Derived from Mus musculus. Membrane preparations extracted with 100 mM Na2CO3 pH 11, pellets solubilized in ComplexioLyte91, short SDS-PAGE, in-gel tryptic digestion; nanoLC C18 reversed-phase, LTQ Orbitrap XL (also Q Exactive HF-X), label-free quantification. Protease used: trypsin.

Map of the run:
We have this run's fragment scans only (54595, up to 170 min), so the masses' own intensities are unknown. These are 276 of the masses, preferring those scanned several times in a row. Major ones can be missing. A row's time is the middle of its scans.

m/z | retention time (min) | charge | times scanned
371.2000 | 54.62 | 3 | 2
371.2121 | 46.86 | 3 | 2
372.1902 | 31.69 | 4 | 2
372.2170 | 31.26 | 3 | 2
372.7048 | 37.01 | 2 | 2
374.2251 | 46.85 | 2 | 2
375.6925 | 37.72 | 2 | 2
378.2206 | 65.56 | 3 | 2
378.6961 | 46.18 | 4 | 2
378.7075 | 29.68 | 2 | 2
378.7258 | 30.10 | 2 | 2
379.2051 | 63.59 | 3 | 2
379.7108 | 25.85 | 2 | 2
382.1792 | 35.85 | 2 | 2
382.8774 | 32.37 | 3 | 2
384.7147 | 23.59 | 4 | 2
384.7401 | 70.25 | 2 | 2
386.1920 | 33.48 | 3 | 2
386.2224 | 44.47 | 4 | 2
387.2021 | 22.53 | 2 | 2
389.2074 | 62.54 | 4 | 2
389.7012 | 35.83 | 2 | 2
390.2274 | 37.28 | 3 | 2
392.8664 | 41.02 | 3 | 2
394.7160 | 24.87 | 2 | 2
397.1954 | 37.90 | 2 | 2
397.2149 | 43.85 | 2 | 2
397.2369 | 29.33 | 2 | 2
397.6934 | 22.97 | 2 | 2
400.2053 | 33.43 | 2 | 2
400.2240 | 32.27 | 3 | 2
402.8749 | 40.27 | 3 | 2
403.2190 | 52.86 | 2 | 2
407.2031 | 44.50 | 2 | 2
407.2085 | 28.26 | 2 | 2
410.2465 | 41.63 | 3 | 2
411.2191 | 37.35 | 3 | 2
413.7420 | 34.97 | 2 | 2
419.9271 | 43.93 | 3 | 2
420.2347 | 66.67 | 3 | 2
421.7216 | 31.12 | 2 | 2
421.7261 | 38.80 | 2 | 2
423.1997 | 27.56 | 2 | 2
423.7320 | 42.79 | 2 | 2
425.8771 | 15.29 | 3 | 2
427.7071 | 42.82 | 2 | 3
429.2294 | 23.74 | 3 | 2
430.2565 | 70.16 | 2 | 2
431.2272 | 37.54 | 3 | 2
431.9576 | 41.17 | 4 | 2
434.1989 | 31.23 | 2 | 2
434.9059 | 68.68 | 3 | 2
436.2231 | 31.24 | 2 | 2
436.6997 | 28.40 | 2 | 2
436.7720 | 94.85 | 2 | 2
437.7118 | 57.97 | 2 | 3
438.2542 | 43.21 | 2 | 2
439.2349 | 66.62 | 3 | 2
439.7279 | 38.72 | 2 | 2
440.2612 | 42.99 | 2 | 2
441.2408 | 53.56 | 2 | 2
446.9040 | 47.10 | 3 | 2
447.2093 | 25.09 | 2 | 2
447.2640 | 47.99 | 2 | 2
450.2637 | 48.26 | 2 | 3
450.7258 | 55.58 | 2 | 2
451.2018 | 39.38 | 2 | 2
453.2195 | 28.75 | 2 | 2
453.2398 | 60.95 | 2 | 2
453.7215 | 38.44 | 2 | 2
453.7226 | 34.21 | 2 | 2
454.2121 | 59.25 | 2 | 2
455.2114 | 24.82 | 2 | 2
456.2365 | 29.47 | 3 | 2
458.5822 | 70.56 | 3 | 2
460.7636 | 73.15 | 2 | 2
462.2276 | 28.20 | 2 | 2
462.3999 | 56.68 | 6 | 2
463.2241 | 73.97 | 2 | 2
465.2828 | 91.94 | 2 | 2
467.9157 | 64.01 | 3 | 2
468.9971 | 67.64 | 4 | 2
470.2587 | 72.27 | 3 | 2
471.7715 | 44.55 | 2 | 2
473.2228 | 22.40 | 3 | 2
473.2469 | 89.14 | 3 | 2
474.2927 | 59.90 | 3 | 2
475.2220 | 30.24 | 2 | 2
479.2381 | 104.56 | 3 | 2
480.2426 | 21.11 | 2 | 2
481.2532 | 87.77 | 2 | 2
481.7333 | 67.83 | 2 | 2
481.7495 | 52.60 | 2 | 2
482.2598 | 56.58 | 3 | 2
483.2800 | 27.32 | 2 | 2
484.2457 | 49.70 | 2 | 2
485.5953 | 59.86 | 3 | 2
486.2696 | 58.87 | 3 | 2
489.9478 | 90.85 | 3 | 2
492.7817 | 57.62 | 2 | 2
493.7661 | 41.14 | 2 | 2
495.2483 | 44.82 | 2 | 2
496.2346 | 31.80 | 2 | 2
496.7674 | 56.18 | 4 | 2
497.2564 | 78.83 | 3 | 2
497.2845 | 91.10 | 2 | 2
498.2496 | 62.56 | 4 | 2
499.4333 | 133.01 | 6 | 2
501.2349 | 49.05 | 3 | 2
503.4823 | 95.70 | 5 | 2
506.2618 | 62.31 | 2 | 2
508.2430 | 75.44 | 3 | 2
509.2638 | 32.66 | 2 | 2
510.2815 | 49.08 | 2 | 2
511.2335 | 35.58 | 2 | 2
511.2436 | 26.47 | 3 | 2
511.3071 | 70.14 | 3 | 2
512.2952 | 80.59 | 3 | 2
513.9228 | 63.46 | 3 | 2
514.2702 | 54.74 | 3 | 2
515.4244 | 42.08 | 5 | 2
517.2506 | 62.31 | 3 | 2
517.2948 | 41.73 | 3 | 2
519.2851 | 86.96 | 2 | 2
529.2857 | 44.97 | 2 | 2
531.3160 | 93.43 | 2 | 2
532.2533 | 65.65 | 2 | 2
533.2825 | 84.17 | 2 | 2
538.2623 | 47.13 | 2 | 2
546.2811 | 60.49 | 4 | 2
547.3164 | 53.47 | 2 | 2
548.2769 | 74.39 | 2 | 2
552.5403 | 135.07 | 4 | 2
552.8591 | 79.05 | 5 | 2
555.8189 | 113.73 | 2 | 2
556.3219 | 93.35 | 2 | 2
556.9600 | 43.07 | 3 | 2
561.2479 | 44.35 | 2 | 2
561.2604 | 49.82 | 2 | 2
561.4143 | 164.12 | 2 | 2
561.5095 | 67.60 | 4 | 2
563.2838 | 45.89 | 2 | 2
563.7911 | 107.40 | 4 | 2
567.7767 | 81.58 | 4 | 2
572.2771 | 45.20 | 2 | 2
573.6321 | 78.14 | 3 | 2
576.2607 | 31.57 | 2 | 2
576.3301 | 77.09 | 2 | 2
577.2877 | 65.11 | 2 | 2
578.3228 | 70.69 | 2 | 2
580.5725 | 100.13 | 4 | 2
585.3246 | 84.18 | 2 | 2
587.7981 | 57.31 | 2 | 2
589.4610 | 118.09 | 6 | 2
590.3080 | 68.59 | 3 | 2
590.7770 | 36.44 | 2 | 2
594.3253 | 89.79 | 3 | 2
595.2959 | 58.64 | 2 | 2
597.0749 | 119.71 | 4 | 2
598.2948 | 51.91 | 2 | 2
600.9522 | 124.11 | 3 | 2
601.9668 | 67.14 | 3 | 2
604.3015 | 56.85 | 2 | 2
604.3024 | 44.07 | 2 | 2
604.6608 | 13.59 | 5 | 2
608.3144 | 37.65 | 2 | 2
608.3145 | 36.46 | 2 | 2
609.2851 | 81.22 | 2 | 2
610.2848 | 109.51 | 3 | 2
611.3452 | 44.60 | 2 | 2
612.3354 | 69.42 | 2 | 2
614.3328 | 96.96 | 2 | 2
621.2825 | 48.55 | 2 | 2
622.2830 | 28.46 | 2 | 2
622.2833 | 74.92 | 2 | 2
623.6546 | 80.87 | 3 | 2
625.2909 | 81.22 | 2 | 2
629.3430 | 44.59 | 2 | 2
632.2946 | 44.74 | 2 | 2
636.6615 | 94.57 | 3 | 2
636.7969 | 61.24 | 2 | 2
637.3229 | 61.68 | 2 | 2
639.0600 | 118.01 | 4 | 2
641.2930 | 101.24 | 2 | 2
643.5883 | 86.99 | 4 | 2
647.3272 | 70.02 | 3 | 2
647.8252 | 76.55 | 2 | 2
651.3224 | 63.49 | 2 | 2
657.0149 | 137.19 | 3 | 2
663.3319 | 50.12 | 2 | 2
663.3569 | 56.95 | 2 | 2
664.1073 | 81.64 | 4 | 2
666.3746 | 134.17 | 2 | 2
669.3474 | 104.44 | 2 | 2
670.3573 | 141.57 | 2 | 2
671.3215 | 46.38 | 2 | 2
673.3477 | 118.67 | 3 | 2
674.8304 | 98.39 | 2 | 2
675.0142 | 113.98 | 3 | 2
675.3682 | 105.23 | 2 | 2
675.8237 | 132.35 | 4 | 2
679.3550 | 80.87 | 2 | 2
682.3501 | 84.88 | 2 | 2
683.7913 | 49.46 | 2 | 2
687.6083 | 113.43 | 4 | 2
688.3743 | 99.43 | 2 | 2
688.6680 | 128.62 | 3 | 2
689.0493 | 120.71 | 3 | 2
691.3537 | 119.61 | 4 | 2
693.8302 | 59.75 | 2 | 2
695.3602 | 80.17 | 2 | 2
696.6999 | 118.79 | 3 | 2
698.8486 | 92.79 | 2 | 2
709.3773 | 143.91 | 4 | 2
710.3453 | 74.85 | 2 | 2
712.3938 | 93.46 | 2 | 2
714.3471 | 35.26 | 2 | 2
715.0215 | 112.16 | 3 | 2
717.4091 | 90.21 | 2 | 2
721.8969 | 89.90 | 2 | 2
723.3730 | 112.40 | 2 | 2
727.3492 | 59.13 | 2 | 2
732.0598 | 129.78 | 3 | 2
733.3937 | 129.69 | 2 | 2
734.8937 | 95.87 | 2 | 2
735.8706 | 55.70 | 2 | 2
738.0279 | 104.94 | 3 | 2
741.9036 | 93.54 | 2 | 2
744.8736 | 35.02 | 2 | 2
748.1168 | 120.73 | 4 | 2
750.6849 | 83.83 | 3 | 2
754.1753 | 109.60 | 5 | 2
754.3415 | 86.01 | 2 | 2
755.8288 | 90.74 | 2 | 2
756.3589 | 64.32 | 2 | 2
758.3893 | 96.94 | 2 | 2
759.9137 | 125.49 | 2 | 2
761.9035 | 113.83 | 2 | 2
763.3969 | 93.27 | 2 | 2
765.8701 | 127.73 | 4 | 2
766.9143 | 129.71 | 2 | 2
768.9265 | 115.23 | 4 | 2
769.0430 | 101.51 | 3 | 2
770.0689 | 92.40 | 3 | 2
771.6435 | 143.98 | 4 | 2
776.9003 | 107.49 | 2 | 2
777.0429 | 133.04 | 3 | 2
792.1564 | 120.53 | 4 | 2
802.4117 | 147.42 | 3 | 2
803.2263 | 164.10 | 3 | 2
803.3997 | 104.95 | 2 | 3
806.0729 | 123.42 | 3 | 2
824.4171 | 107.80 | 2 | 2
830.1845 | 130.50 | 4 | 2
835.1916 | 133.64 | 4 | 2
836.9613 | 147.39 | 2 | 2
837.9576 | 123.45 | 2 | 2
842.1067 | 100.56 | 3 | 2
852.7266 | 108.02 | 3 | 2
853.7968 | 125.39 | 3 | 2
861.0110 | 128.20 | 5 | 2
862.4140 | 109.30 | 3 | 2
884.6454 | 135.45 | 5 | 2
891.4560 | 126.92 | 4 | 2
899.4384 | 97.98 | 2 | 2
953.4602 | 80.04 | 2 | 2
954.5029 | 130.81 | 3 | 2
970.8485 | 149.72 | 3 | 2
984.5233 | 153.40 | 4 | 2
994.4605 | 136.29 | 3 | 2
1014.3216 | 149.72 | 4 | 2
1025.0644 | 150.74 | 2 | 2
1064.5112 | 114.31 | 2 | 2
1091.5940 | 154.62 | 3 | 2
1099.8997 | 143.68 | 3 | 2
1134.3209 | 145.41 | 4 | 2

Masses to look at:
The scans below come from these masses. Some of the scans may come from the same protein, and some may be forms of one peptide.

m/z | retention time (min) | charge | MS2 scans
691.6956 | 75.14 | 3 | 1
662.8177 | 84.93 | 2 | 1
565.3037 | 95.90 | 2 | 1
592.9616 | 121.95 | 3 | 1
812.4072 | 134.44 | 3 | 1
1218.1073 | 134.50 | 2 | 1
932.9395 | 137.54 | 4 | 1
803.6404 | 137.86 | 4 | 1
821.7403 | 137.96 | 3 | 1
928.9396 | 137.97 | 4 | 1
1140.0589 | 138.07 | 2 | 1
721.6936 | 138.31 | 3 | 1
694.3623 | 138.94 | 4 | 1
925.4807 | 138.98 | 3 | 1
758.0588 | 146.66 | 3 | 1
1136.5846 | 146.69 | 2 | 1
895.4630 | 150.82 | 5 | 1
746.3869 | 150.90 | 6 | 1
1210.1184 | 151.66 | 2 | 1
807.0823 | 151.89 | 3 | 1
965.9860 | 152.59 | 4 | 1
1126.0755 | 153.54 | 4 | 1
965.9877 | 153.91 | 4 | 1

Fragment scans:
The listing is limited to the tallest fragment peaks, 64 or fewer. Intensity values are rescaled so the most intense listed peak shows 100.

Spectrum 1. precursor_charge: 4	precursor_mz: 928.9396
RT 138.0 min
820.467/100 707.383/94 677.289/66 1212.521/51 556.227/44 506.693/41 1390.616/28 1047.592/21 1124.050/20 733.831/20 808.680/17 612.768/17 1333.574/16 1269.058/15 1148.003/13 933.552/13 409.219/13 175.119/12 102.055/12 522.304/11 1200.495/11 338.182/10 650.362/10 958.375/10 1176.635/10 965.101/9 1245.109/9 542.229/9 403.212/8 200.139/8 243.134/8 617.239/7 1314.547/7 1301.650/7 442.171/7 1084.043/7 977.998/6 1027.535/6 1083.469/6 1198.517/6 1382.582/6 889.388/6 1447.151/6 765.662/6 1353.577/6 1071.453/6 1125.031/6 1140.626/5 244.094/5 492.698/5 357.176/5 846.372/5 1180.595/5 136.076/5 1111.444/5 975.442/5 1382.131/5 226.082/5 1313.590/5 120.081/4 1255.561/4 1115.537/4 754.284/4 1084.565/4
Potential peptides:
- (ac)-GDMRDHEEVLEIPDRDSEEELENIIGQIAYR, 99%
Fragment assignments:
ion	m/z
imm(E)	102.055
imm(Y)	136.076
y1	175.119
int(EN-18)	226.082
int(LE)	243.134
int(EN)	244.094
y2	338.182
int(LEN)	357.176
y3	409.219
b7^2	442.171
b8^2	506.693
y4	522.304
b9^2	556.227
b10^2	612.768
b5	617.239
y5	650.362
b11^2	677.289
y6	707.383
b12^2	733.831
b6	754.284
b19^3	765.662
b20^3	808.680
y7	820.467
b21^3	846.372
b22^3	889.388
y8	933.552
b24^3	965.101
b16^2	975.442
y9	1047.592
b18^2	1083.469
b9	1111.444
y19-17^2	1115.537
y19^2	1124.050
b19^2	1148.003
y10	1176.635
y20^2	1180.595
b20^2	1212.521
y21^2	1245.109
b21^2	1269.058
y22^2	1301.650
b22^2	1333.574
b11	1353.577
b23^2	1390.616
b24^2	1447.151

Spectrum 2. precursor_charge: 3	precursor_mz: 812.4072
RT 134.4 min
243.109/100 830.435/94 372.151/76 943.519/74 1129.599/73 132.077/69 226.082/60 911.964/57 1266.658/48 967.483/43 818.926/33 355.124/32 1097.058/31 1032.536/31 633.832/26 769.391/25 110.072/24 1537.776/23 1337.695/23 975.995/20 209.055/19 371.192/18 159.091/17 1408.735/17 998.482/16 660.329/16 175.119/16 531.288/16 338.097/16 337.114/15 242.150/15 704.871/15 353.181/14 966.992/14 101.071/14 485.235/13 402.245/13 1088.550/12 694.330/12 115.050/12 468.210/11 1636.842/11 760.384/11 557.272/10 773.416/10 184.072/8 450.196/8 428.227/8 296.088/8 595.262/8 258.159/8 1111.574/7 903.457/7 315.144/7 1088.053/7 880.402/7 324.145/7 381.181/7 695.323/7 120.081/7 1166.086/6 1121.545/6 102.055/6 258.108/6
Potential peptides:
- NQELQWVEAAHWIGLEENLR, 99%
Fragment assignments:
ion	m/z
imm(Q)	101.071
imm(E)	102.055
imm(H)	110.072
imm(W)	159.091
y1	175.119
b2-17	226.082
int(LQ)	242.150
b2	243.109
int(QE)	258.108
int(QW)	315.144
int(HW)	324.145
int(QEL-18)	353.181
b3-17	355.124
int(QEL)	371.192
b3	372.151
y3	402.245
int(LQW)	428.227
b4-17	468.210
b4	485.235
y4	531.288
int(ELQW)	557.272
y10^2	633.832
y5	660.329
y12^2	704.871
y13-18^2	760.384
y13^2	769.391
y6	773.416
y14^2	818.926
y7	830.435
y15-17^2	903.457
y15^2	911.964
y8	943.519
y16-18^2	966.992
y16-17^2	967.483
y16^2	975.995
y17^2	1032.536
y18-18^2	1088.053
y18-17^2	1088.550
y18^2	1097.058
y9	1129.599
y10	1266.658
y11	1337.695
y12	1408.735
y13	1537.776
y14	1636.842

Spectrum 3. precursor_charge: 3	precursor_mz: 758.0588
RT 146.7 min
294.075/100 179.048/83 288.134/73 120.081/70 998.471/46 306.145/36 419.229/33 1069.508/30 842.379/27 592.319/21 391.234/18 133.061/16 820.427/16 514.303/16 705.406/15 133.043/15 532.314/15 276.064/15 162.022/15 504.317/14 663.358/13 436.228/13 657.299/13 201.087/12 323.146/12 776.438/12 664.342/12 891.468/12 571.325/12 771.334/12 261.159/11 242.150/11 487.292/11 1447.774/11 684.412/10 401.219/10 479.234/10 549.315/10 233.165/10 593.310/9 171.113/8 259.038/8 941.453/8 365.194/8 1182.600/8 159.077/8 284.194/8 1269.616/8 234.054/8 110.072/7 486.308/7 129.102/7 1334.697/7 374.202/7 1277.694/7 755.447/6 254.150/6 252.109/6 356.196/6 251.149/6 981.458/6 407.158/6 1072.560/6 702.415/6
Potential peptides:
- GTFLLGLAETSLAGVANHLLDC(cam), 99%
Fragment assignments:
ion	m/z
imm(H)	110.072
imm(F)	120.081
imm(C(cam))	133.043
b2	159.077
int(LG)	171.113
y1	179.048
int(AE)	201.087
int(FL-28)	233.165
int(GLA)	242.150
int(HL)	251.149
int(NH)	252.109
int(FL)	261.159
y2-18	276.064
int(LLG)	284.194
b3-18	288.134
y2	294.075
b3	306.145
int(ANH)	323.146
int(NHL)	365.194
a4	391.234
b4-18	401.219
y3	407.158
b4	419.229
int(ANHL)	436.228
a5	504.317
b5-18	514.303
b5	532.314
b6-18	571.325
y5	657.299
b7-18	684.412
b7	702.415
b8-18	755.447
y6	771.334
y7	842.379
y8	941.453
y9-17	981.458
y9	998.471
y10	1069.508
b11-18	1072.560
y11	1182.600
y12	1269.616

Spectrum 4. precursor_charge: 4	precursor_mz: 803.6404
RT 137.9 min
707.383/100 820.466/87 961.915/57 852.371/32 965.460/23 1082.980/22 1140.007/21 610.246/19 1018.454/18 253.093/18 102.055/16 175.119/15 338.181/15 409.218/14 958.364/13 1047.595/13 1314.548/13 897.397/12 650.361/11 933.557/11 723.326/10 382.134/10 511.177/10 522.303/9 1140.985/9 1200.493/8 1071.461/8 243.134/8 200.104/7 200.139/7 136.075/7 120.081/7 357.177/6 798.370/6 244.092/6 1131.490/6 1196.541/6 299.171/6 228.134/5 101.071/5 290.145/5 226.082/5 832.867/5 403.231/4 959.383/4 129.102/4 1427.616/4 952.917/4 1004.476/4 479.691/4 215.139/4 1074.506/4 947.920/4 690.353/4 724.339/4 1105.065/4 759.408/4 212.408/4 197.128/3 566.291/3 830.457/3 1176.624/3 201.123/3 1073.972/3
Relative to scan 1, this peptide measures about 501.20 Da lighter. The peaks in common include that scan's y3, y4, y5, y6, y7, y8, y9 and y10. Shifted by that mass, divided by the ion's charge: scan 1's b6 to 253.093 (b2 here), b9 to 610.246 (b5 here), b11 to 852.371 (b7 here), b18^2 to 832.867 (b14^2 here), b19^2 to 897.397 (b15^2 here).
Potential peptides:
- DHEEVLEIPDRDSEEELENIIGQIAYR, 99%
Fragment assignments:
ion	m/z
imm(Q)	101.071
imm(E)	102.055
imm(Y)	136.075
y1	175.119
int(NI-28)	200.139
int(LE-28)	215.139
int(EN-18)	226.082
int(NI)	228.134
int(LE)	243.134
int(EN)	244.092
b2	253.093
int(IGQ)	299.171
y2	338.181
int(LEN)	357.177
b3	382.134
y3	409.218
b4	511.177
y4	522.303
b5	610.246
y5	650.361
y6-17	690.353
y6	707.383
b6	723.326
y7	820.466
b14^2	832.867
b7	852.371
b15^2	897.397
y8	933.557
b16-18^2	952.917
b16^2	961.915
b8	965.460
b17^2	1018.454
y9	1047.595
b18-18^2	1073.972
b18^2	1082.980
b19-17^2	1131.490
b19^2	1140.007
y10	1176.624
b20^2	1196.541

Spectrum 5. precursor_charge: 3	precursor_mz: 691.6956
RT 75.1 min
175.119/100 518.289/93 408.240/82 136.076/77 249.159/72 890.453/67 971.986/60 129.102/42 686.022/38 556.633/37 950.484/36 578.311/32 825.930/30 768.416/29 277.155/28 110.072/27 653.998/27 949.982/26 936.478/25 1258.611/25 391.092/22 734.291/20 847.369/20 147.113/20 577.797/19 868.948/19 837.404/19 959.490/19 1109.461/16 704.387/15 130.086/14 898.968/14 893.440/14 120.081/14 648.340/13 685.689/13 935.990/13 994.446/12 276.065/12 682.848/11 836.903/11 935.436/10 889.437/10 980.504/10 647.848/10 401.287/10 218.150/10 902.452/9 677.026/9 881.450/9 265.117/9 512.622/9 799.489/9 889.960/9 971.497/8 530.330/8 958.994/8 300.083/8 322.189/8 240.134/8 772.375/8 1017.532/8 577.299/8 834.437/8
Potential peptides:
- IYEDQIRPQDREELLR, 99%
Fragment assignments:
ion	m/z
imm(Y)	136.076
y1	175.119
a2	249.159
b2	277.155
y3	401.287
y6^2	408.240
y4	530.330
y13^3	556.633
y9^2	578.311
y10-17^2	647.848
y15^3	653.998
precursor-18^3	685.689
precursor-17^3	686.022
y11-17^2	704.387
y12-17^2	768.416
b12^2	772.375
y13-17^2	825.930
y13^2	834.437
b13^2	836.903
b13^2 iso1	837.404
y14-18^2	889.960
y14-17^2	890.453
b14^2	893.440
y14^2	898.968
b15^2	949.982
b15^2 iso1	950.484
y15-18^2	971.497
y15-17^2	971.986
y15^2	980.504
b10	1258.611

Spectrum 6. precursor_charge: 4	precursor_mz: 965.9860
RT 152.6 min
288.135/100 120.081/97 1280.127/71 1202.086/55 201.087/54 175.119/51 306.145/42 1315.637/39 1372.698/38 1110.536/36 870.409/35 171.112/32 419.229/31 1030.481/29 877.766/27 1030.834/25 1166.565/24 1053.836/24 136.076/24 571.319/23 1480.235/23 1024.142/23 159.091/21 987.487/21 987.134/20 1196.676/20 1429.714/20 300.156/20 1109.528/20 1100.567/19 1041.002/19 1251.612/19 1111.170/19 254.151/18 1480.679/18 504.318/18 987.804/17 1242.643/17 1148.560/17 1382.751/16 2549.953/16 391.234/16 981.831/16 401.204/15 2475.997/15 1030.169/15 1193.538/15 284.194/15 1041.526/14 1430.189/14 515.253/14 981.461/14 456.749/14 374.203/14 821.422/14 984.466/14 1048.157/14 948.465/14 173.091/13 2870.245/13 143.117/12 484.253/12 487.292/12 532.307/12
Relative to scan 3, the neutral mass is about 1588.76 Da heavier. The peaks in common include scan 3's b3, b4 and b5.
Potential peptides:
- GTFLLGLAETS(fo)LAGVANHLLDC(cam)FIYEDQIRPQDR, 70%
- GTFLLGLAET(fo)SLAGVANHLLDC(cam)FIYEDQIRPQDR, 15%
Too few site-determining ions to place the modification firmly.
Fragment assignments for the first candidate:
ion	m/z
imm(F)	120.081
imm(Y)	136.076
int(LG-28)	143.117
int(LG)	171.112
int(AE-28)	173.091
y1	175.119
int(AE)	201.087
int(LLG)	284.194
b3-18	288.135
int(S(fo)LA)	300.156
b3	306.145
a4	391.234
int(TS(fo)LA)	401.204
b4	419.229
y7^2	456.749
a5	504.318
y4	515.253
b5	532.307
b6-18	571.319
y13^2	870.409
y15^2	984.466
y25^3	987.134
y26^3	1030.169
y16^2	1041.002
y27^3	1053.836
b11-18	1100.567
y17^2	1109.528
y29^3	1110.536
b31^3	1148.560
y18^2	1166.565
y19^2	1202.086
y20^2	1251.612
y21^2	1280.127
y22^2	1315.637
y24^2	1429.714
y25^2	1480.235

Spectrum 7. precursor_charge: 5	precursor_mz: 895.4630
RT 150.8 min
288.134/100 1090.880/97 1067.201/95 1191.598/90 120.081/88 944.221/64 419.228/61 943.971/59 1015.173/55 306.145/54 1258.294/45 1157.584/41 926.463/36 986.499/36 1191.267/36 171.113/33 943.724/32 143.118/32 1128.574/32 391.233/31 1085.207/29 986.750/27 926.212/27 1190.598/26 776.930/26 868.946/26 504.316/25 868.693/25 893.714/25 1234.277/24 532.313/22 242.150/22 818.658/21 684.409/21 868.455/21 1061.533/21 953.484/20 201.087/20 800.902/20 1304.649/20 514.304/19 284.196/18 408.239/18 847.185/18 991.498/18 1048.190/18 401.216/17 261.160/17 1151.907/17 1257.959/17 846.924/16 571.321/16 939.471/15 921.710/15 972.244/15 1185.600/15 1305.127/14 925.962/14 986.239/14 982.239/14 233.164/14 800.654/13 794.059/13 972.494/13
Against scan 3, this peptide measures about 2201.12 Da heavier. The peaks in common include scan 3's b3, b4 and b5.
Potential peptides:
- GTFLLGLAETSLAGVANHLLDC(cam)FIYEDQIRPQDREELLR, 90%
Fragment assignments:
ion	m/z
imm(F)	120.081
int(LG-28)	143.118
int(LG)	171.113
int(AE)	201.087
int(FL-28)	233.164
int(QI)	242.150
int(FL)	261.160
int(LLG)	284.196
b3-18	288.134
b3	306.145
a4	391.233
b4-18	401.216
y6^2	408.239
b4	419.228
a5	504.316
b5-18	514.304
b5	532.313
b6-18	571.321
b7-18	684.409
y12^2	776.930
y18^3	794.059
b18-17^2	868.455
y22^3	953.484
y23^3	991.498
y24^3	1015.173
y25^3	1048.190
y26^3	1067.201
y27^3	1090.880
y28^3	1128.574
y29^3	1157.584
y18^2	1190.598
y30^3	1191.267
y30^3 iso1	1191.598
y31^3	1234.277
y32^3	1257.959
y32^3 iso1	1258.294
y20^2	1304.649

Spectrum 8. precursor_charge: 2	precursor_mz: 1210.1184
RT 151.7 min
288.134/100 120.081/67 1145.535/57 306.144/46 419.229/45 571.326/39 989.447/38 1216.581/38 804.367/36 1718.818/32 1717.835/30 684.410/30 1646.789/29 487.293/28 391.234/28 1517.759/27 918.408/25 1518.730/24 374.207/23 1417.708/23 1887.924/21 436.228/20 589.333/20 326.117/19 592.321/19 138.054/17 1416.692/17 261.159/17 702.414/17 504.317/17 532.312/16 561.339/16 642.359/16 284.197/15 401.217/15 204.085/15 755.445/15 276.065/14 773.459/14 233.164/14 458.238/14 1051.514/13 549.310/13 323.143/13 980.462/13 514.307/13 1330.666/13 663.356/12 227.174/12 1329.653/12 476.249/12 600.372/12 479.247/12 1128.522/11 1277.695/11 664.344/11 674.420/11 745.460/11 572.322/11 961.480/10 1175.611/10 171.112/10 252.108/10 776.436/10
Compared with scan 3, this peptide measures about 147.07 Da heavier. The peaks in common include that scan's b3, b4, b5 and b7. Moved by the same mass: that scan's y1 to 326.117 (y2 here), y5 to 804.367 (y6 here), y6 to 918.408 (y7 here), y7 to 989.447 (y8 here), y9 to 1145.535 (y10 here).
Potential peptides:
- GTFLLGLAETSLAGVANHLLDC(cam)F, 99%
Fragment assignments:
ion	m/z
imm(F)	120.081
int(LG)	171.112
int(LL)	227.174
int(FL-28)	233.164
int(NH)	252.108
int(FL)	261.159
int(DC(cam))	276.065
int(LLG)	284.197
b3-18	288.134
b3	306.144
int(ANH)	323.143
y2	326.117
a4	391.234
b4-18	401.217
b4	419.229
int(ANHL)	436.228
a5	504.317
b5-18	514.307
b5	532.312
a6	561.339
b6-18	571.326
b6	589.333
a7	674.420
b7-18	684.410
b7	702.414
a8	745.460
b8-18	755.445
b8	773.459
y6	804.367
y7	918.408
y8	989.447
y10-17	1128.522
y10	1145.535
y11	1216.581
y12	1329.653
y12 iso1	1330.666
y13	1416.692
y14	1517.759
y15	1646.789
y16	1717.835
y18	1887.924

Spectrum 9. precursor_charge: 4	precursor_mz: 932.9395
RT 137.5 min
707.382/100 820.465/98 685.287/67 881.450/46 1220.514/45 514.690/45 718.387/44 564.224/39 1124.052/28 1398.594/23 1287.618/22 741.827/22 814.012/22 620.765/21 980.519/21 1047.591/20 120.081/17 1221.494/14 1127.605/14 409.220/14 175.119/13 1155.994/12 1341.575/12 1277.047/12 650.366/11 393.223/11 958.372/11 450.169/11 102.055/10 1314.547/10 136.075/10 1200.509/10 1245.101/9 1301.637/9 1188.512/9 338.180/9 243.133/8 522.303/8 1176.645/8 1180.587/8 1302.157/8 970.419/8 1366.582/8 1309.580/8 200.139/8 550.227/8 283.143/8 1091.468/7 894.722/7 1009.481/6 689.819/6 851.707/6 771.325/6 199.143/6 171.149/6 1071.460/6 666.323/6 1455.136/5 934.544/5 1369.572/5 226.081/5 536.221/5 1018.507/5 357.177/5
Against scan 1, the neutral mass is about 16.00 Da heavier. Recurring here: that scan's y6, y7, y9, y10, y19^2, y20^2, y21^2 and y22^2. Moved by the same mass, divided by the ion's charge: that scan's b7^2 to 450.169, b8^2 to 514.690, b9^2 to 564.224, b10^2 to 620.765, b11 to 1369.572.
Potential peptides:
- (ac)-GDM(ox)RDHEEVLEIPDRDSEEELENIIGQIAYR, 99%
Fragment assignments:
ion	m/z
imm(E)	102.055
imm(Y)	136.075
y1	175.119
int(LE)	243.133
y2	338.180
int(LEN)	357.177
y3	409.220
b7^2	450.169
b8^2	514.690
y4	522.303
b9^2	564.224
b10^2	620.765
y5	650.366
b11^2	685.287
y6	707.382
b12^2	741.827
b20^3	814.012
y7	820.465
b21^3	851.707
b22^3	894.722
b24^3	970.419
y17-17^2	1009.481
y9	1047.591
b18^2	1091.468
y19^2	1124.052
b19^2	1155.994
y10	1176.645
y20^2	1180.587
b20^2	1220.514
y21^2	1245.101
b21^2	1277.047
y22^2	1301.637
b22^2	1341.575
b11	1369.572
b23^2	1398.594
b24^2	1455.136
Looks chimeric with: YFAGNLASGGAAGATSLC(cam)FVYPLDFAR [z=3] - y3 393.223, b6 666.323, y6 718.387, y7 881.450, y8 980.519, y10 1287.618

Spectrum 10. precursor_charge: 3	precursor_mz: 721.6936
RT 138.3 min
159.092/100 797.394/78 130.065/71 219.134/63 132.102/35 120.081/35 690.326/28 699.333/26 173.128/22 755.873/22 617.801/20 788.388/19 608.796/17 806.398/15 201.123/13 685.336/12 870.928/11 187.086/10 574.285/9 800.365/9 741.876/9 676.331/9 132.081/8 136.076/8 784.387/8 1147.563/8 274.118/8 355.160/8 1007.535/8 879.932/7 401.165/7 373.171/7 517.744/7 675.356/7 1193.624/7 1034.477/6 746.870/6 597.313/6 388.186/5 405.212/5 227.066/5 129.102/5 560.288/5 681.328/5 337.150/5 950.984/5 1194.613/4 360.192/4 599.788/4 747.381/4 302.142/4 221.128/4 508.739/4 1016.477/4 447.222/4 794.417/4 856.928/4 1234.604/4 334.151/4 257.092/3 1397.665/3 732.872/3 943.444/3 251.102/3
Potential peptides:
- EDGVWGRPHLSYLTFWSL, 99%
Fragment assignments:
ion	m/z
imm(F)	120.081
y1	132.102
imm(Y)	136.076
imm(W)	159.092
y2-18	201.123
y2	219.134
b2-18	227.066
int(SY)	251.102
int(WS)	274.118
a4	373.171
b4	401.165
y3	405.212
b9-18^2	508.739
b9^2	517.744
b10^2	574.285
b11-18^2	608.796
b11^2	617.801
b12-18^2	690.326
b12^2	699.333
b13-18^2	746.870
b13^2	755.873
b14-18^2	797.394
b7	800.365
b14^2	806.398
b15-18^2	870.928
b15^2	879.932
b9	1034.477
b10	1147.563
b11	1234.604
b12	1397.665

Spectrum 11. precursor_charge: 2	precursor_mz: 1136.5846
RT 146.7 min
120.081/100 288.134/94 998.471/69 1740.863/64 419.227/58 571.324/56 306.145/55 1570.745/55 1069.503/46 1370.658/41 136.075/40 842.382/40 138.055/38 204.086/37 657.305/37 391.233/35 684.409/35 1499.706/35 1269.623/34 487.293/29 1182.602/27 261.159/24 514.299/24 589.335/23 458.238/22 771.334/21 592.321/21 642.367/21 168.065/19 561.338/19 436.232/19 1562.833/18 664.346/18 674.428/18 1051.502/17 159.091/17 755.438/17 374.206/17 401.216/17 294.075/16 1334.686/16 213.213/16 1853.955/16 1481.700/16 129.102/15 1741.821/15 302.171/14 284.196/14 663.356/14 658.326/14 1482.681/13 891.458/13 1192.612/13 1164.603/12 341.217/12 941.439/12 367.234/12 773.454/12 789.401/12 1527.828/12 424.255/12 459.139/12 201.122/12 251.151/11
Same neutral mass as scan 3, in a different charge state and at about the same time. Shared peaks include that scan's y5, y6, y7, y8, y9, y10, y11 and y12.
Potential peptides:
- GTFLLGLAETSLAGVANHLLDC(cam), 99%
Fragment assignments:
ion	m/z
imm(F)	120.081
int(SL)	201.122
int(HL)	251.151
int(FL)	261.159
int(LLG)	284.196
b3-18	288.134
y2	294.075
int(TSL)	302.171
b3	306.145
int(LAGV)	341.217
a4	391.233
b4-18	401.216
b4	419.227
int(ANHL)	436.232
b5-18	514.299
a6	561.338
b6-18	571.324
b6	589.335
y5	657.305
b7-18	684.409
b8-18	755.438
y6	771.334
b8	773.454
y7	842.382
y8	941.439
y9	998.471
y10-18	1051.502
y10	1069.503
y11-18	1164.603
y11	1182.602
y12	1269.623
y13	1370.658
y14-18	1481.700
y14-17	1482.681
y14	1499.706
y15	1570.745
y17	1740.863
y18	1853.955

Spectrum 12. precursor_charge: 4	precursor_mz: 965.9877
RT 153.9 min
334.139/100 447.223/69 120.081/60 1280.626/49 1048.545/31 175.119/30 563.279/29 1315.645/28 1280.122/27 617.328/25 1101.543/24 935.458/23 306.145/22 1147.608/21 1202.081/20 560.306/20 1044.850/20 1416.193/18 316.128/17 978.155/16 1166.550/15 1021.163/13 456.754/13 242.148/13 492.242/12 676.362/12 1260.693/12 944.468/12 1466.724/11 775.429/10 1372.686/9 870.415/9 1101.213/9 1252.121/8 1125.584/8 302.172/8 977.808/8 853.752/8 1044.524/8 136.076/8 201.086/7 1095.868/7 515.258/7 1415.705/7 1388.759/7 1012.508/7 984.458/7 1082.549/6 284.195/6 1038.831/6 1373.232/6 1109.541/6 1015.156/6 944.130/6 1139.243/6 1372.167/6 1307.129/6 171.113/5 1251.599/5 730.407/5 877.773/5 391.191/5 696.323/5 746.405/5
Potential peptides:
- (fo)-GTFLLGLAETSLAGVANHLLDC(cam)FIYEDQIRPQDR, 85%
Fragment assignments:
ion	m/z
imm(F)	120.081
imm(Y)	136.076
int(LG)	171.113
y1	175.119
int(AE)	201.086
int(QI)	242.148
int(LLG)	284.195
int(TSL)	302.172
a3	306.145
b3-18	316.128
b3	334.139
b4	447.223
y7^2	456.754
y4	515.258
b5	560.306
b6	617.328
b7	730.407
y21^3	853.752
y13^2	870.415
y24^3	944.130
y24^3 iso1	944.468
y25^3	977.808
y15^2	984.458
y27^3	1044.524
y27^3 iso1	1044.850
y29^3	1101.213
y29^3 iso1	1101.543
y17^2	1109.541
y18^2	1166.550
y19^2	1202.081
y20^2	1251.599
y21^2	1280.122
y21^2 iso1	1280.626
y22-17^2	1307.129
y22^2	1315.645
y23^2	1372.167
y24^2	1415.705
b27-17^2	1466.724

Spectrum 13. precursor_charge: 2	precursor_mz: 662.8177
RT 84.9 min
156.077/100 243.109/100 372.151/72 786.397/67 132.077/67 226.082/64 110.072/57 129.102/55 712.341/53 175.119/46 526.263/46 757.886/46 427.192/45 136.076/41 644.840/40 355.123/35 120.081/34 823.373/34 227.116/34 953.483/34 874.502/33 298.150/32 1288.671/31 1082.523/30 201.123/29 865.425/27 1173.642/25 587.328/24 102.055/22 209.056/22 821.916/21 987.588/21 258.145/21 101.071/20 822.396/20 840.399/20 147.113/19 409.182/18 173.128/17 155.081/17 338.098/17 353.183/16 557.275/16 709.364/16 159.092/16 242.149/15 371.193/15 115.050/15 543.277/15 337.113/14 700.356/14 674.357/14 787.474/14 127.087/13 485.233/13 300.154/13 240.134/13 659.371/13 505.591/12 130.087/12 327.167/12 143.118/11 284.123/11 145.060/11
Compared with scan 2, this peptide measures about 1110.58 Da lighter. Recurring here: that scan's b2, b3 and b4. Moved by the same mass: that scan's y10 to 156.077 (y1 here), y11 to 227.116 (y2 here), y12 to 298.150 (y3 here), y13 to 427.192 (y4 here), y14 to 526.263 (y5 here).
Potential peptides:
- NQELQWVEAAH, 99%
Fragment assignments:
ion	m/z
imm(Q)	101.071
imm(E)	102.055
imm(H)	110.072
y1	156.077
imm(W)	159.092
b2-17	226.082
y2	227.116
int(LQ)	242.149
b2	243.109
y3	298.150
int(VEA)	300.154
int(QEL-18)	353.183
b3-17	355.123
int(QEL)	371.193
b3	372.151
y4-18	409.182
y4	427.192
b4	485.233
y5	526.263
int(ELQW)	557.275
y6	712.341
y7-18	822.396
y7-17	823.373
y7	840.399
y8	953.483
y9	1082.523

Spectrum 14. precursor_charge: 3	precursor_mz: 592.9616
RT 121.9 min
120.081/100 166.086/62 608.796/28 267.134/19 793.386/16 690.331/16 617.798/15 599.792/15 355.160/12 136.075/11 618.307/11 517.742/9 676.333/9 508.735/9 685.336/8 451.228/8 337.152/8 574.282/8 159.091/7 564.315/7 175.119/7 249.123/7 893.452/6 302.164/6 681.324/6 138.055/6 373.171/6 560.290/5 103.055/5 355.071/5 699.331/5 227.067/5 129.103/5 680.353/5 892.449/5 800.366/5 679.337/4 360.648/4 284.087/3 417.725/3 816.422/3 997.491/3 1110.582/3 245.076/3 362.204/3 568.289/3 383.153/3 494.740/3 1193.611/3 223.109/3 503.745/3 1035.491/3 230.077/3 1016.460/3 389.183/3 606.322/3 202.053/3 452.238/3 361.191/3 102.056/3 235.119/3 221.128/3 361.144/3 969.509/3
Compared with scan 10, this peptide measures about 386.20 Da lighter. The peaks in common include that scan's b7, b9^2, b10^2, b11^2 and b12^2.
Potential peptides:
- EDGVWGRPHLSYLTF, 99%
Fragment assignments:
ion	m/z
a1	102.056
imm(F)	120.081
imm(Y)	136.075
imm(W)	159.091
y1	166.086
b2-18	227.067
int(PH)	235.119
b2	245.076
y2-18	249.123
y2	267.134
b3-18	284.087
y3-18	362.204
b4-18	383.153
b9-18^2	508.735
b9^2	517.742
b10^2	574.282
b11-18^2	608.796
b11^2	617.798
b12-18^2	690.331
b12^2	699.331
b7	800.366
b9-18	1016.460

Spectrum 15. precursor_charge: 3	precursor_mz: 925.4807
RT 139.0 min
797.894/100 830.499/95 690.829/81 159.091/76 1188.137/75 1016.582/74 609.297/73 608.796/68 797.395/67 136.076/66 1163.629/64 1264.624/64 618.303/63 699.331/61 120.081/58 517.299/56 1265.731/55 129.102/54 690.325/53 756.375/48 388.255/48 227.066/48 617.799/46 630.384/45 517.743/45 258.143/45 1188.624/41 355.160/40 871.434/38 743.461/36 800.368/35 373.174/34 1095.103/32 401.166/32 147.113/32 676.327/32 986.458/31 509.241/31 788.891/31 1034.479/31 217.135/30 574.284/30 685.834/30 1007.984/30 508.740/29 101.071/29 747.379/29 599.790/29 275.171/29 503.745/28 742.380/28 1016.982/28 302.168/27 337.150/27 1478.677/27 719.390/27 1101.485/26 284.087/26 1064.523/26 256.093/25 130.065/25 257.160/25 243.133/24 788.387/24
Relative to scan 10, the neutral mass is about 611.36 Da heavier. Shared peaks include that scan's b4, b7, b9, b9^2, b10^2, b11^2 and b12^2. Moved by the same mass: that scan's y1 to 743.461 (y6 here), y2 to 830.499 (y7 here), y3 to 1016.582 (y8 here).
Potential peptides:
- EDGVWGRPHLSYLTFWSLLELQK, 99%
Fragment assignments:
ion	m/z
imm(Q)	101.071
imm(F)	120.081
y1-18	129.102
imm(Y)	136.076
y1	147.113
imm(W)	159.091
b2-18	227.066
int(LE)	243.133
y2-18	257.160
y2-17	258.143
y2	275.171
b3-18	284.087
a4	373.174
y3	388.255
b4	401.166
b9-18^2	508.740
b9-18^2 iso1	509.241
y4	517.299
b9^2	517.743
b10^2	574.284
b11-18^2	608.796
b11-18^2 iso1	609.297
b11^2	617.799
b11^2 iso1	618.303
y5	630.384
b12-18^2	690.325
b12-18^2 iso1	690.829
b12^2	699.331
y6	743.461
b14-18^2	797.395
b14-18^2 iso1	797.894
b7	800.368
y7	830.499
b17-17^2	1007.984
y8	1016.582
b9	1034.479
b18-17^2	1064.523

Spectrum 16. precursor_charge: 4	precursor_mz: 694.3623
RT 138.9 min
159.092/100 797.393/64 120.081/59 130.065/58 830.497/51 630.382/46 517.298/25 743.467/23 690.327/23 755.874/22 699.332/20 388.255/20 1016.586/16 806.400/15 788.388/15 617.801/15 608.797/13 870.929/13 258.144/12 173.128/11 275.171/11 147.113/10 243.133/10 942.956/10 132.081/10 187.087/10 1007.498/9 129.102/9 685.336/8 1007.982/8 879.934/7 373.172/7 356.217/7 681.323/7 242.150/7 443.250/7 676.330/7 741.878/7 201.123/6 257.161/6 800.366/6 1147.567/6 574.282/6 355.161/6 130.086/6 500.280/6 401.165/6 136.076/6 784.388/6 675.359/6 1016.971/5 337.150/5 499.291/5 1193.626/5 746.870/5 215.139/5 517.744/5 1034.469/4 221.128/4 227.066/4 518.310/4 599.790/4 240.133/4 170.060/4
The same neutral mass as scan 15, in a different charge state and at about the same time. Shared peaks include that scan's y1, y2, y3, y4, y5, y6, y7 and y8.
Potential peptides:
- EDGVWGRPHLSYLTFWSLLELQK, 99%
Fragment assignments:
ion	m/z
imm(F)	120.081
y1-18	129.102
y1-17	130.086
imm(Y)	136.076
y1	147.113
imm(W)	159.092
int(LS-28)	173.128
int(LS)	201.123
int(LT)	215.139
b2-18	227.066
int(LQ)	242.150
int(LE)	243.133
y2-18	257.161
y2-17	258.144
y2	275.171
int(LLE)	356.217
a4	373.172
y3	388.255
b4	401.165
int(SLLE)	443.250
y4-18	499.291
y4	517.298
b9^2	517.744
b10^2	574.282
b11-18^2	608.797
b11^2	617.801
y5	630.382
b12-18^2	690.327
b12^2	699.332
y6	743.467
b13-18^2	746.870
b13^2	755.874
b14-18^2	797.393
b7	800.366
b14^2	806.400
y7	830.497
b15-18^2	870.929
b15^2	879.934
b17-17^2	1007.982
y8	1016.586
b9	1034.469
b10	1147.567

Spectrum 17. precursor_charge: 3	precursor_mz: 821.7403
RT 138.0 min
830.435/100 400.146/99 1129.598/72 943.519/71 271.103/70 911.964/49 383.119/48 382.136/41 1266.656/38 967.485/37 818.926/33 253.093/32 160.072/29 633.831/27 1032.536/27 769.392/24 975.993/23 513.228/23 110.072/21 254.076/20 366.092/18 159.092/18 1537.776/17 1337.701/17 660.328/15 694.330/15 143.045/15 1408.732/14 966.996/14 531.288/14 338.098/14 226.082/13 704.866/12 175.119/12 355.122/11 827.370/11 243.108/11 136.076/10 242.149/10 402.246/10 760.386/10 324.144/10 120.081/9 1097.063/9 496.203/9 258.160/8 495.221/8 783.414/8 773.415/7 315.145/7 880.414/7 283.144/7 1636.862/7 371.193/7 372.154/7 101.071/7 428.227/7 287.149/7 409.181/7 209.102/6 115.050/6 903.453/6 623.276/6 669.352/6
Relative to scan 2, the neutral mass is about 28.00 Da heavier. The peaks in common include that scan's y12^2, y13, y13^2, y14^2, y15^2, y16^2, y17^2 and y18^2. Shifted by that mass: scan 2's b2 to 271.103, b3 to 400.146, b4 to 513.228.
Potential peptides:
- (fo)-NQELQWVEAAHWIGLEENLR, 55%
Fragment assignments:
ion	m/z
imm(Q)	101.071
imm(H)	110.072
a1	115.050
b1	143.045
imm(W)	159.092
y1	175.119
int(AH)	209.102
int(LQ)	242.149
a2	243.108
b2-18	253.093
b2-17	254.076
b2	271.103
int(QW-28)	287.149
int(QW)	315.145
int(HW)	324.144
int(QEL)	371.193
a3	372.154
b3-18	382.136
b3-17	383.119
b3	400.146
y3	402.246
int(EAAH)	409.181
int(LQW)	428.227
b4-18	495.221
b4-17	496.203
b4	513.228
y4	531.288
b5-18	623.276
y10^2	633.831
y5	660.328
y11^2	669.352
y12^2	704.866
y13-18^2	760.386
y13^2	769.392
y6	773.415
y14^2	818.926
b6	827.370
y7	830.435
y15-17^2	903.453
y15^2	911.964
y8	943.519
y16-18^2	966.996
y16-17^2	967.485
y16^2	975.993
y17^2	1032.536
y18^2	1097.063
y9	1129.598
y10	1266.656
y11	1337.701
y12	1408.732
y13	1537.776

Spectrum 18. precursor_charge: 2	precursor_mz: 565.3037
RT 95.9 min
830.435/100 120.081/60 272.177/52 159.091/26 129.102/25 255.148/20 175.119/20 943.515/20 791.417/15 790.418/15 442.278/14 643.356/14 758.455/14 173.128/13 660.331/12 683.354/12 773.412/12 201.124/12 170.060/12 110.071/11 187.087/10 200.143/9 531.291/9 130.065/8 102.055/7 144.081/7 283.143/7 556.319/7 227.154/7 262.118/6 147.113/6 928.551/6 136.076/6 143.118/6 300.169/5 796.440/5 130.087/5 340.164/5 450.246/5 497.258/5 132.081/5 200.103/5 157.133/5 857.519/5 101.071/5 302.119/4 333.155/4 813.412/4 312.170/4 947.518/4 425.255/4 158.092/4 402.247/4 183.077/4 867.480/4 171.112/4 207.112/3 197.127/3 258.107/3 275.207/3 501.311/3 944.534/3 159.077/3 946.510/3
Compared with scan 2, this peptide measures about 1305.61 Da lighter. Shared peaks include that scan's y1, y3, y4, y5, y6, y7 and y8.
Potential peptides:
- WIGLEENLR, 99%
Fragment assignments:
ion	m/z
imm(E)	102.055
y1-17	158.092
imm(W)	159.091
y1	175.119
a2	272.177
b2	300.169
y3	402.247
y4	531.291
y5	660.331
y6	773.412
y7-17	813.412
y7	830.435
y8	943.515

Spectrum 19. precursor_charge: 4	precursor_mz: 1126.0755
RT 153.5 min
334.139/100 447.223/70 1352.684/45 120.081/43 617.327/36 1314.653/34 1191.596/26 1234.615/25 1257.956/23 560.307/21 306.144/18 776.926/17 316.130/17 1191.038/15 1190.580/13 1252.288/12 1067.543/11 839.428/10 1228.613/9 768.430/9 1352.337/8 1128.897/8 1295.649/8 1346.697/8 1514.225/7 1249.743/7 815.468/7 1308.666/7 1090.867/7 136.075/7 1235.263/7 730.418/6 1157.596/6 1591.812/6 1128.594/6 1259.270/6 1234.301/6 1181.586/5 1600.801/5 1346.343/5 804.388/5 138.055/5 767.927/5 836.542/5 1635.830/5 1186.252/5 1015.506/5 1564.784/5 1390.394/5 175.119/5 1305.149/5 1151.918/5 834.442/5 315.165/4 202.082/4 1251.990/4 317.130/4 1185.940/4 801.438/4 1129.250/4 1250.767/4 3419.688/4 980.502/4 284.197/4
Potential peptides:
- (fo)-GTFLLGLAETSLAGVANHLLDC(cam)FIYEDQIRPQDREELLR, 40%
Fragment assignments:
ion	m/z
imm(F)	120.081
imm(Y)	136.075
y1	175.119
int(LLG)	284.197
a3	306.144
b3-18	316.130
b3	334.139
b4	447.223
b5	560.307
b6	617.327
b7	730.418
y12-18^2	767.927
y12-17^2	768.430
y12^2	776.926
b8	801.438
y6	815.468
y13^2	834.442
y15^2	980.502
y27^3	1090.867
y28^3	1128.594
y29^3	1157.596
y18-18^2	1181.586
y18^2	1190.580
y31^3	1234.301
y32^3	1257.956
y33^3	1295.649
y34^3	1314.653
y35^3	1352.337
y21-17^2	1352.684
y26-17^2	1591.812
y27^2	1635.830

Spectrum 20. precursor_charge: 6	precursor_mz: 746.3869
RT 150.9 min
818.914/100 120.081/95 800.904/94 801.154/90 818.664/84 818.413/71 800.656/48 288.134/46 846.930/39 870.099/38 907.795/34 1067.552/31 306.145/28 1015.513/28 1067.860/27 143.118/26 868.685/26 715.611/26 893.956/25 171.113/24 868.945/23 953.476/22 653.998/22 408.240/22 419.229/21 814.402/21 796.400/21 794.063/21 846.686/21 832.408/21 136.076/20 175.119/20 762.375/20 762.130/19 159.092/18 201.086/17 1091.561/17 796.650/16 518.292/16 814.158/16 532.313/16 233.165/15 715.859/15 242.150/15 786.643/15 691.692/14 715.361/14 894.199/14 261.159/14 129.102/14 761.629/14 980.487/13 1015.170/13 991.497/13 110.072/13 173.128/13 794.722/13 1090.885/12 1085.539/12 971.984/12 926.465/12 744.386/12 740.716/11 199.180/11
Same neutral mass as scan 7, at another charge and at about the same time. Shared peaks include that scan's b4, b5, y6^2, y18^3, y22^3, y23^3, y24^3 and y27^3.
Potential peptides:
- GTFLLGLAETSLAGVANHLLDC(cam)FIYEDQIRPQDREELLR, 90%
Fragment assignments:
ion	m/z
imm(H)	110.072
imm(F)	120.081
imm(Y)	136.076
y1	175.119
int(GLA)	242.150
b3-18	288.134
b3	306.145
y6^2	408.240
b4	419.229
y12^3	518.292
b5	532.313
y15^3	653.998
y16^3	691.692
y17^3	740.716
y18^3	794.063
y19^3	832.408
y20^3	870.099
y21^3	907.795
y22^3	953.476
y15-17^2	971.984
y15^2	980.487
y23^3	991.497
y24^3	1015.170
y24^3 iso1	1015.513
y27^3	1090.885

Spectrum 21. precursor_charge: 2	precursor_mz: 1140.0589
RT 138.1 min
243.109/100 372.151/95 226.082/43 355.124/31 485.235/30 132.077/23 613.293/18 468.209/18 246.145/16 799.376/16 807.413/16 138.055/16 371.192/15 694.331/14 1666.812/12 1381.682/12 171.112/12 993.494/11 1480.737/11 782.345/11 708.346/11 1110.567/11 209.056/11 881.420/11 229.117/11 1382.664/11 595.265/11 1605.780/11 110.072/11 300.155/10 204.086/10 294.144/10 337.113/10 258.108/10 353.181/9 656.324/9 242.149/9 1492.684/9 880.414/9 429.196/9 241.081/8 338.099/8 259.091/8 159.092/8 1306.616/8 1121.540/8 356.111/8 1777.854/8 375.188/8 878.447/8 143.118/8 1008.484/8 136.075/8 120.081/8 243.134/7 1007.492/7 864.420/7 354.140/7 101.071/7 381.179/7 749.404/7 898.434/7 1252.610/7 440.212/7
Against scan 2, the neutral mass is about 156.10 Da lighter. Shared peaks include that scan's b2, b3 and b4. Moved by the same mass: that scan's y3 to 246.145 (y2 here), y4 to 375.188 (y3 here), y10 to 1110.567 (y9 here), y13 to 1381.682 (y12 here), y14 to 1480.737 (y13 here).
Potential peptides:
- NQELQWVEAAHWIGLEENL, 99%
Fragment assignments:
ion	m/z
imm(Q)	101.071
imm(H)	110.072
int(IG-28)	143.118
imm(W)	159.092
int(IG)	171.112
b2-17	226.082
y2-17	229.117
int(EE-18)	241.081
int(LQ)	242.149
b2	243.109
int(EL)	243.134
y2	246.145
int(QE)	258.108
int(EE)	259.091
int(VEA)	300.155
int(QEL-18)	353.181
b3-18	354.140
b3-17	355.124
int(QEL)	371.192
b3	372.151
y3	375.188
int(GLEE)	429.196
b4-17	468.209
b4	485.235
b5	613.293
y6-18	656.324
b6-17	782.345
b6	799.376
b7-18	880.414
b7-17	881.420
b7	898.434
b17-18^2	1008.484
y9	1110.567
y11	1252.610
b11	1306.616
y12	1381.682
y13	1480.737
b12	1492.684
b13	1605.780
y14	1666.812
y15-17	1777.854

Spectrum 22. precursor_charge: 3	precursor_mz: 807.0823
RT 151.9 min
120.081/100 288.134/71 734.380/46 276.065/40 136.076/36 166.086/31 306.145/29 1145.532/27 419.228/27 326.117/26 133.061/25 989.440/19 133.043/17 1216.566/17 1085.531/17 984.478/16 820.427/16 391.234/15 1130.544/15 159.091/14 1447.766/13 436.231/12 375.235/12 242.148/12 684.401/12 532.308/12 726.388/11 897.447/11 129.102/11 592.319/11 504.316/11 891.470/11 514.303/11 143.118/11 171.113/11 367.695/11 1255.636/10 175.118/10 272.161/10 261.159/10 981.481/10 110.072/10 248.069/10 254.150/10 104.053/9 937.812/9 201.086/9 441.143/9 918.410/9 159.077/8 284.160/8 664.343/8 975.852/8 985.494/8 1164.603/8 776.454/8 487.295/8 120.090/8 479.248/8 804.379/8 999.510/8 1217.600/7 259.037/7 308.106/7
The same neutral mass as scan 8, in a different charge state and at about the same time. Shared peaks include that scan's b4, b5, y2, y6, y7, y8, y10 and y11.
Potential peptides:
- GTFLLGLAETSLAGVANHLLDC(cam)F, 99%
Fragment assignments:
ion	m/z
imm(H)	110.072
imm(F)	120.081
imm(C(cam))	133.043
int(LG-28)	143.118
b2	159.077
y1	166.086
int(LG)	171.113
int(AE)	201.086
int(GLA)	242.148
int(DC(cam)-28)	248.069
int(SLA-18)	254.150
int(FL)	261.159
int(SLA)	272.161
int(DC(cam))	276.065
b3-18	288.134
b3	306.145
y2-18	308.106
y2	326.117
a4	391.234
b4	419.228
int(ANHL)	436.231
y3	441.143
a5	504.316
b5-18	514.303
b5	532.308
b7-18	684.401
y6	804.379
y7	918.410
y8	989.440
y10	1145.532
y11	1216.566

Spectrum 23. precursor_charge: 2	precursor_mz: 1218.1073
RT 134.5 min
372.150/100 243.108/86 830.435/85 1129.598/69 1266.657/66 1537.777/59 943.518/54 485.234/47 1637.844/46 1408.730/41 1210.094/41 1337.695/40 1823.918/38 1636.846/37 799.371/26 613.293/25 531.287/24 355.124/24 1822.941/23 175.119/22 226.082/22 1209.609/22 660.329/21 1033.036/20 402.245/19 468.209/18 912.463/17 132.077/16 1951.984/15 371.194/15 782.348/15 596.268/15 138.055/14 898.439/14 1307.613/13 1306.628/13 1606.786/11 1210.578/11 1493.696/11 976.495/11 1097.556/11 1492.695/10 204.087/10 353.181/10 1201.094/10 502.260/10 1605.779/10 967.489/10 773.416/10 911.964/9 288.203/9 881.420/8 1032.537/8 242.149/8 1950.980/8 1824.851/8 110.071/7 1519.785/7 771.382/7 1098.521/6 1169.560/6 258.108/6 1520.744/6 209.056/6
The same neutral mass as scan 2, in a different charge state and at about the same time. The peaks in common include scan 2's y9, y10, y11, y12, y13, y14, y15^2 and y17^2.
Potential peptides:
- NQELQWVEAAHWIGLEENLR, 99%
Fragment assignments:
ion	m/z
imm(H)	110.071
y1	175.119
b2-17	226.082
int(LQ)	242.149
b2	243.108
int(QE)	258.108
y2	288.203
int(QEL-18)	353.181
b3-17	355.124
int(QEL)	371.194
b3	372.150
y3	402.245
b4-17	468.209
b4	485.234
y4	531.287
b5-17	596.268
b5	613.293
y5	660.329
a6	771.382
y6	773.416
b6-17	782.348
b6	799.371
y7	830.435
b7-17	881.420
b7	898.439
y15^2	911.964
y15^2 iso1	912.463
y8	943.518
y16-17^2	967.489
y17^2	1032.537
y17^2 iso1	1033.036
b9	1098.521
y9	1129.598
b10	1169.560
y10	1266.657
y11	1337.695
y12	1408.730
b12	1492.695
b12 iso1	1493.696
y13-17	1520.744
y13	1537.777
b13	1605.779
b13 iso1	1606.786
y14	1636.846
y14 iso1	1637.844
y16	1950.980
y16 iso1	1951.984

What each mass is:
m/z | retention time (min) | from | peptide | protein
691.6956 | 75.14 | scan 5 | IYEDQIRPQDREELLR | Slc4a1
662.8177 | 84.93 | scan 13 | NQELQWVEAAH | Slc4a1
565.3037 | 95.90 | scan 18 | WIGLEENLR | Slc4a1
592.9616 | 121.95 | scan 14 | EDGVWGRPHLSYLTF | Slc4a1
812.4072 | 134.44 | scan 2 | NQELQWVEAAHWIGLEENLR | Slc4a1
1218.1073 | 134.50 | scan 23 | NQELQWVEAAHWIGLEENLR | Slc4a1
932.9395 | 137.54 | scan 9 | (ac)-GDM(ox)RDHEEVLEIPDRDSEEELENIIGQIAYR | Slc4a1
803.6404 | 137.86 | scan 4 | DHEEVLEIPDRDSEEELENIIGQIAYR | Slc4a1
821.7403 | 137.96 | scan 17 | (fo)-NQELQWVEAAHWIGLEENLR (uncertain) | Slc4a1, if the peptide is right
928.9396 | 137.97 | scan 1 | (ac)-GDMRDHEEVLEIPDRDSEEELENIIGQIAYR | Slc4a1
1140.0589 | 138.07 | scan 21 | NQELQWVEAAHWIGLEENL | Slc4a1
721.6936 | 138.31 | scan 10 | EDGVWGRPHLSYLTFWSL | Slc4a1
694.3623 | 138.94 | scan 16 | EDGVWGRPHLSYLTFWSLLELQK | Slc4a1
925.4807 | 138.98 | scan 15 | EDGVWGRPHLSYLTFWSLLELQK | Slc4a1
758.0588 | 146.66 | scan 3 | GTFLLGLAETSLAGVANHLLDC(cam) | Slc4a1
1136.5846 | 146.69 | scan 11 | GTFLLGLAETSLAGVANHLLDC(cam) | Slc4a1
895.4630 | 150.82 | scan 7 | GTFLLGLAETSLAGVANHLLDC(cam)FIYEDQIRPQDREELLR | Slc4a1
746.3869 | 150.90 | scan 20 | GTFLLGLAETSLAGVANHLLDC(cam)FIYEDQIRPQDREELLR | Slc4a1
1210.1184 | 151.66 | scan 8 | GTFLLGLAETSLAGVANHLLDC(cam)F | Slc4a1
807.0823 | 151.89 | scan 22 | GTFLLGLAETSLAGVANHLLDC(cam)F | Slc4a1
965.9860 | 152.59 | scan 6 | GTFLLGLAETS(fo)LAGVANHLLDC(cam)FIYEDQIRPQDR (site uncertain) | Slc4a1
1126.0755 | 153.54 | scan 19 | (fo)-GTFLLGLAETSLAGVANHLLDC(cam)FIYEDQIRPQDREELLR (only a guess) | Slc4a1, if the peptide is right
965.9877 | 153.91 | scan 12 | (fo)-GTFLLGLAETSLAGVANHLLDC(cam)FIYEDQIRPQDR | Slc4a1

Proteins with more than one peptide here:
- Scans 1, 2, 3, 4, 5, 6, 7, 8, 9, 10, 11, 12, 13, 14, 15, 16, 18, 20, 21, 22 and 23: 14 peptides of Band 3 anion transport protein (Slc4a1, P04919). These scans cover residues 2-32, 84-126 and 131-169 of its 929 residues. Scans 17 and 19 may belong here too.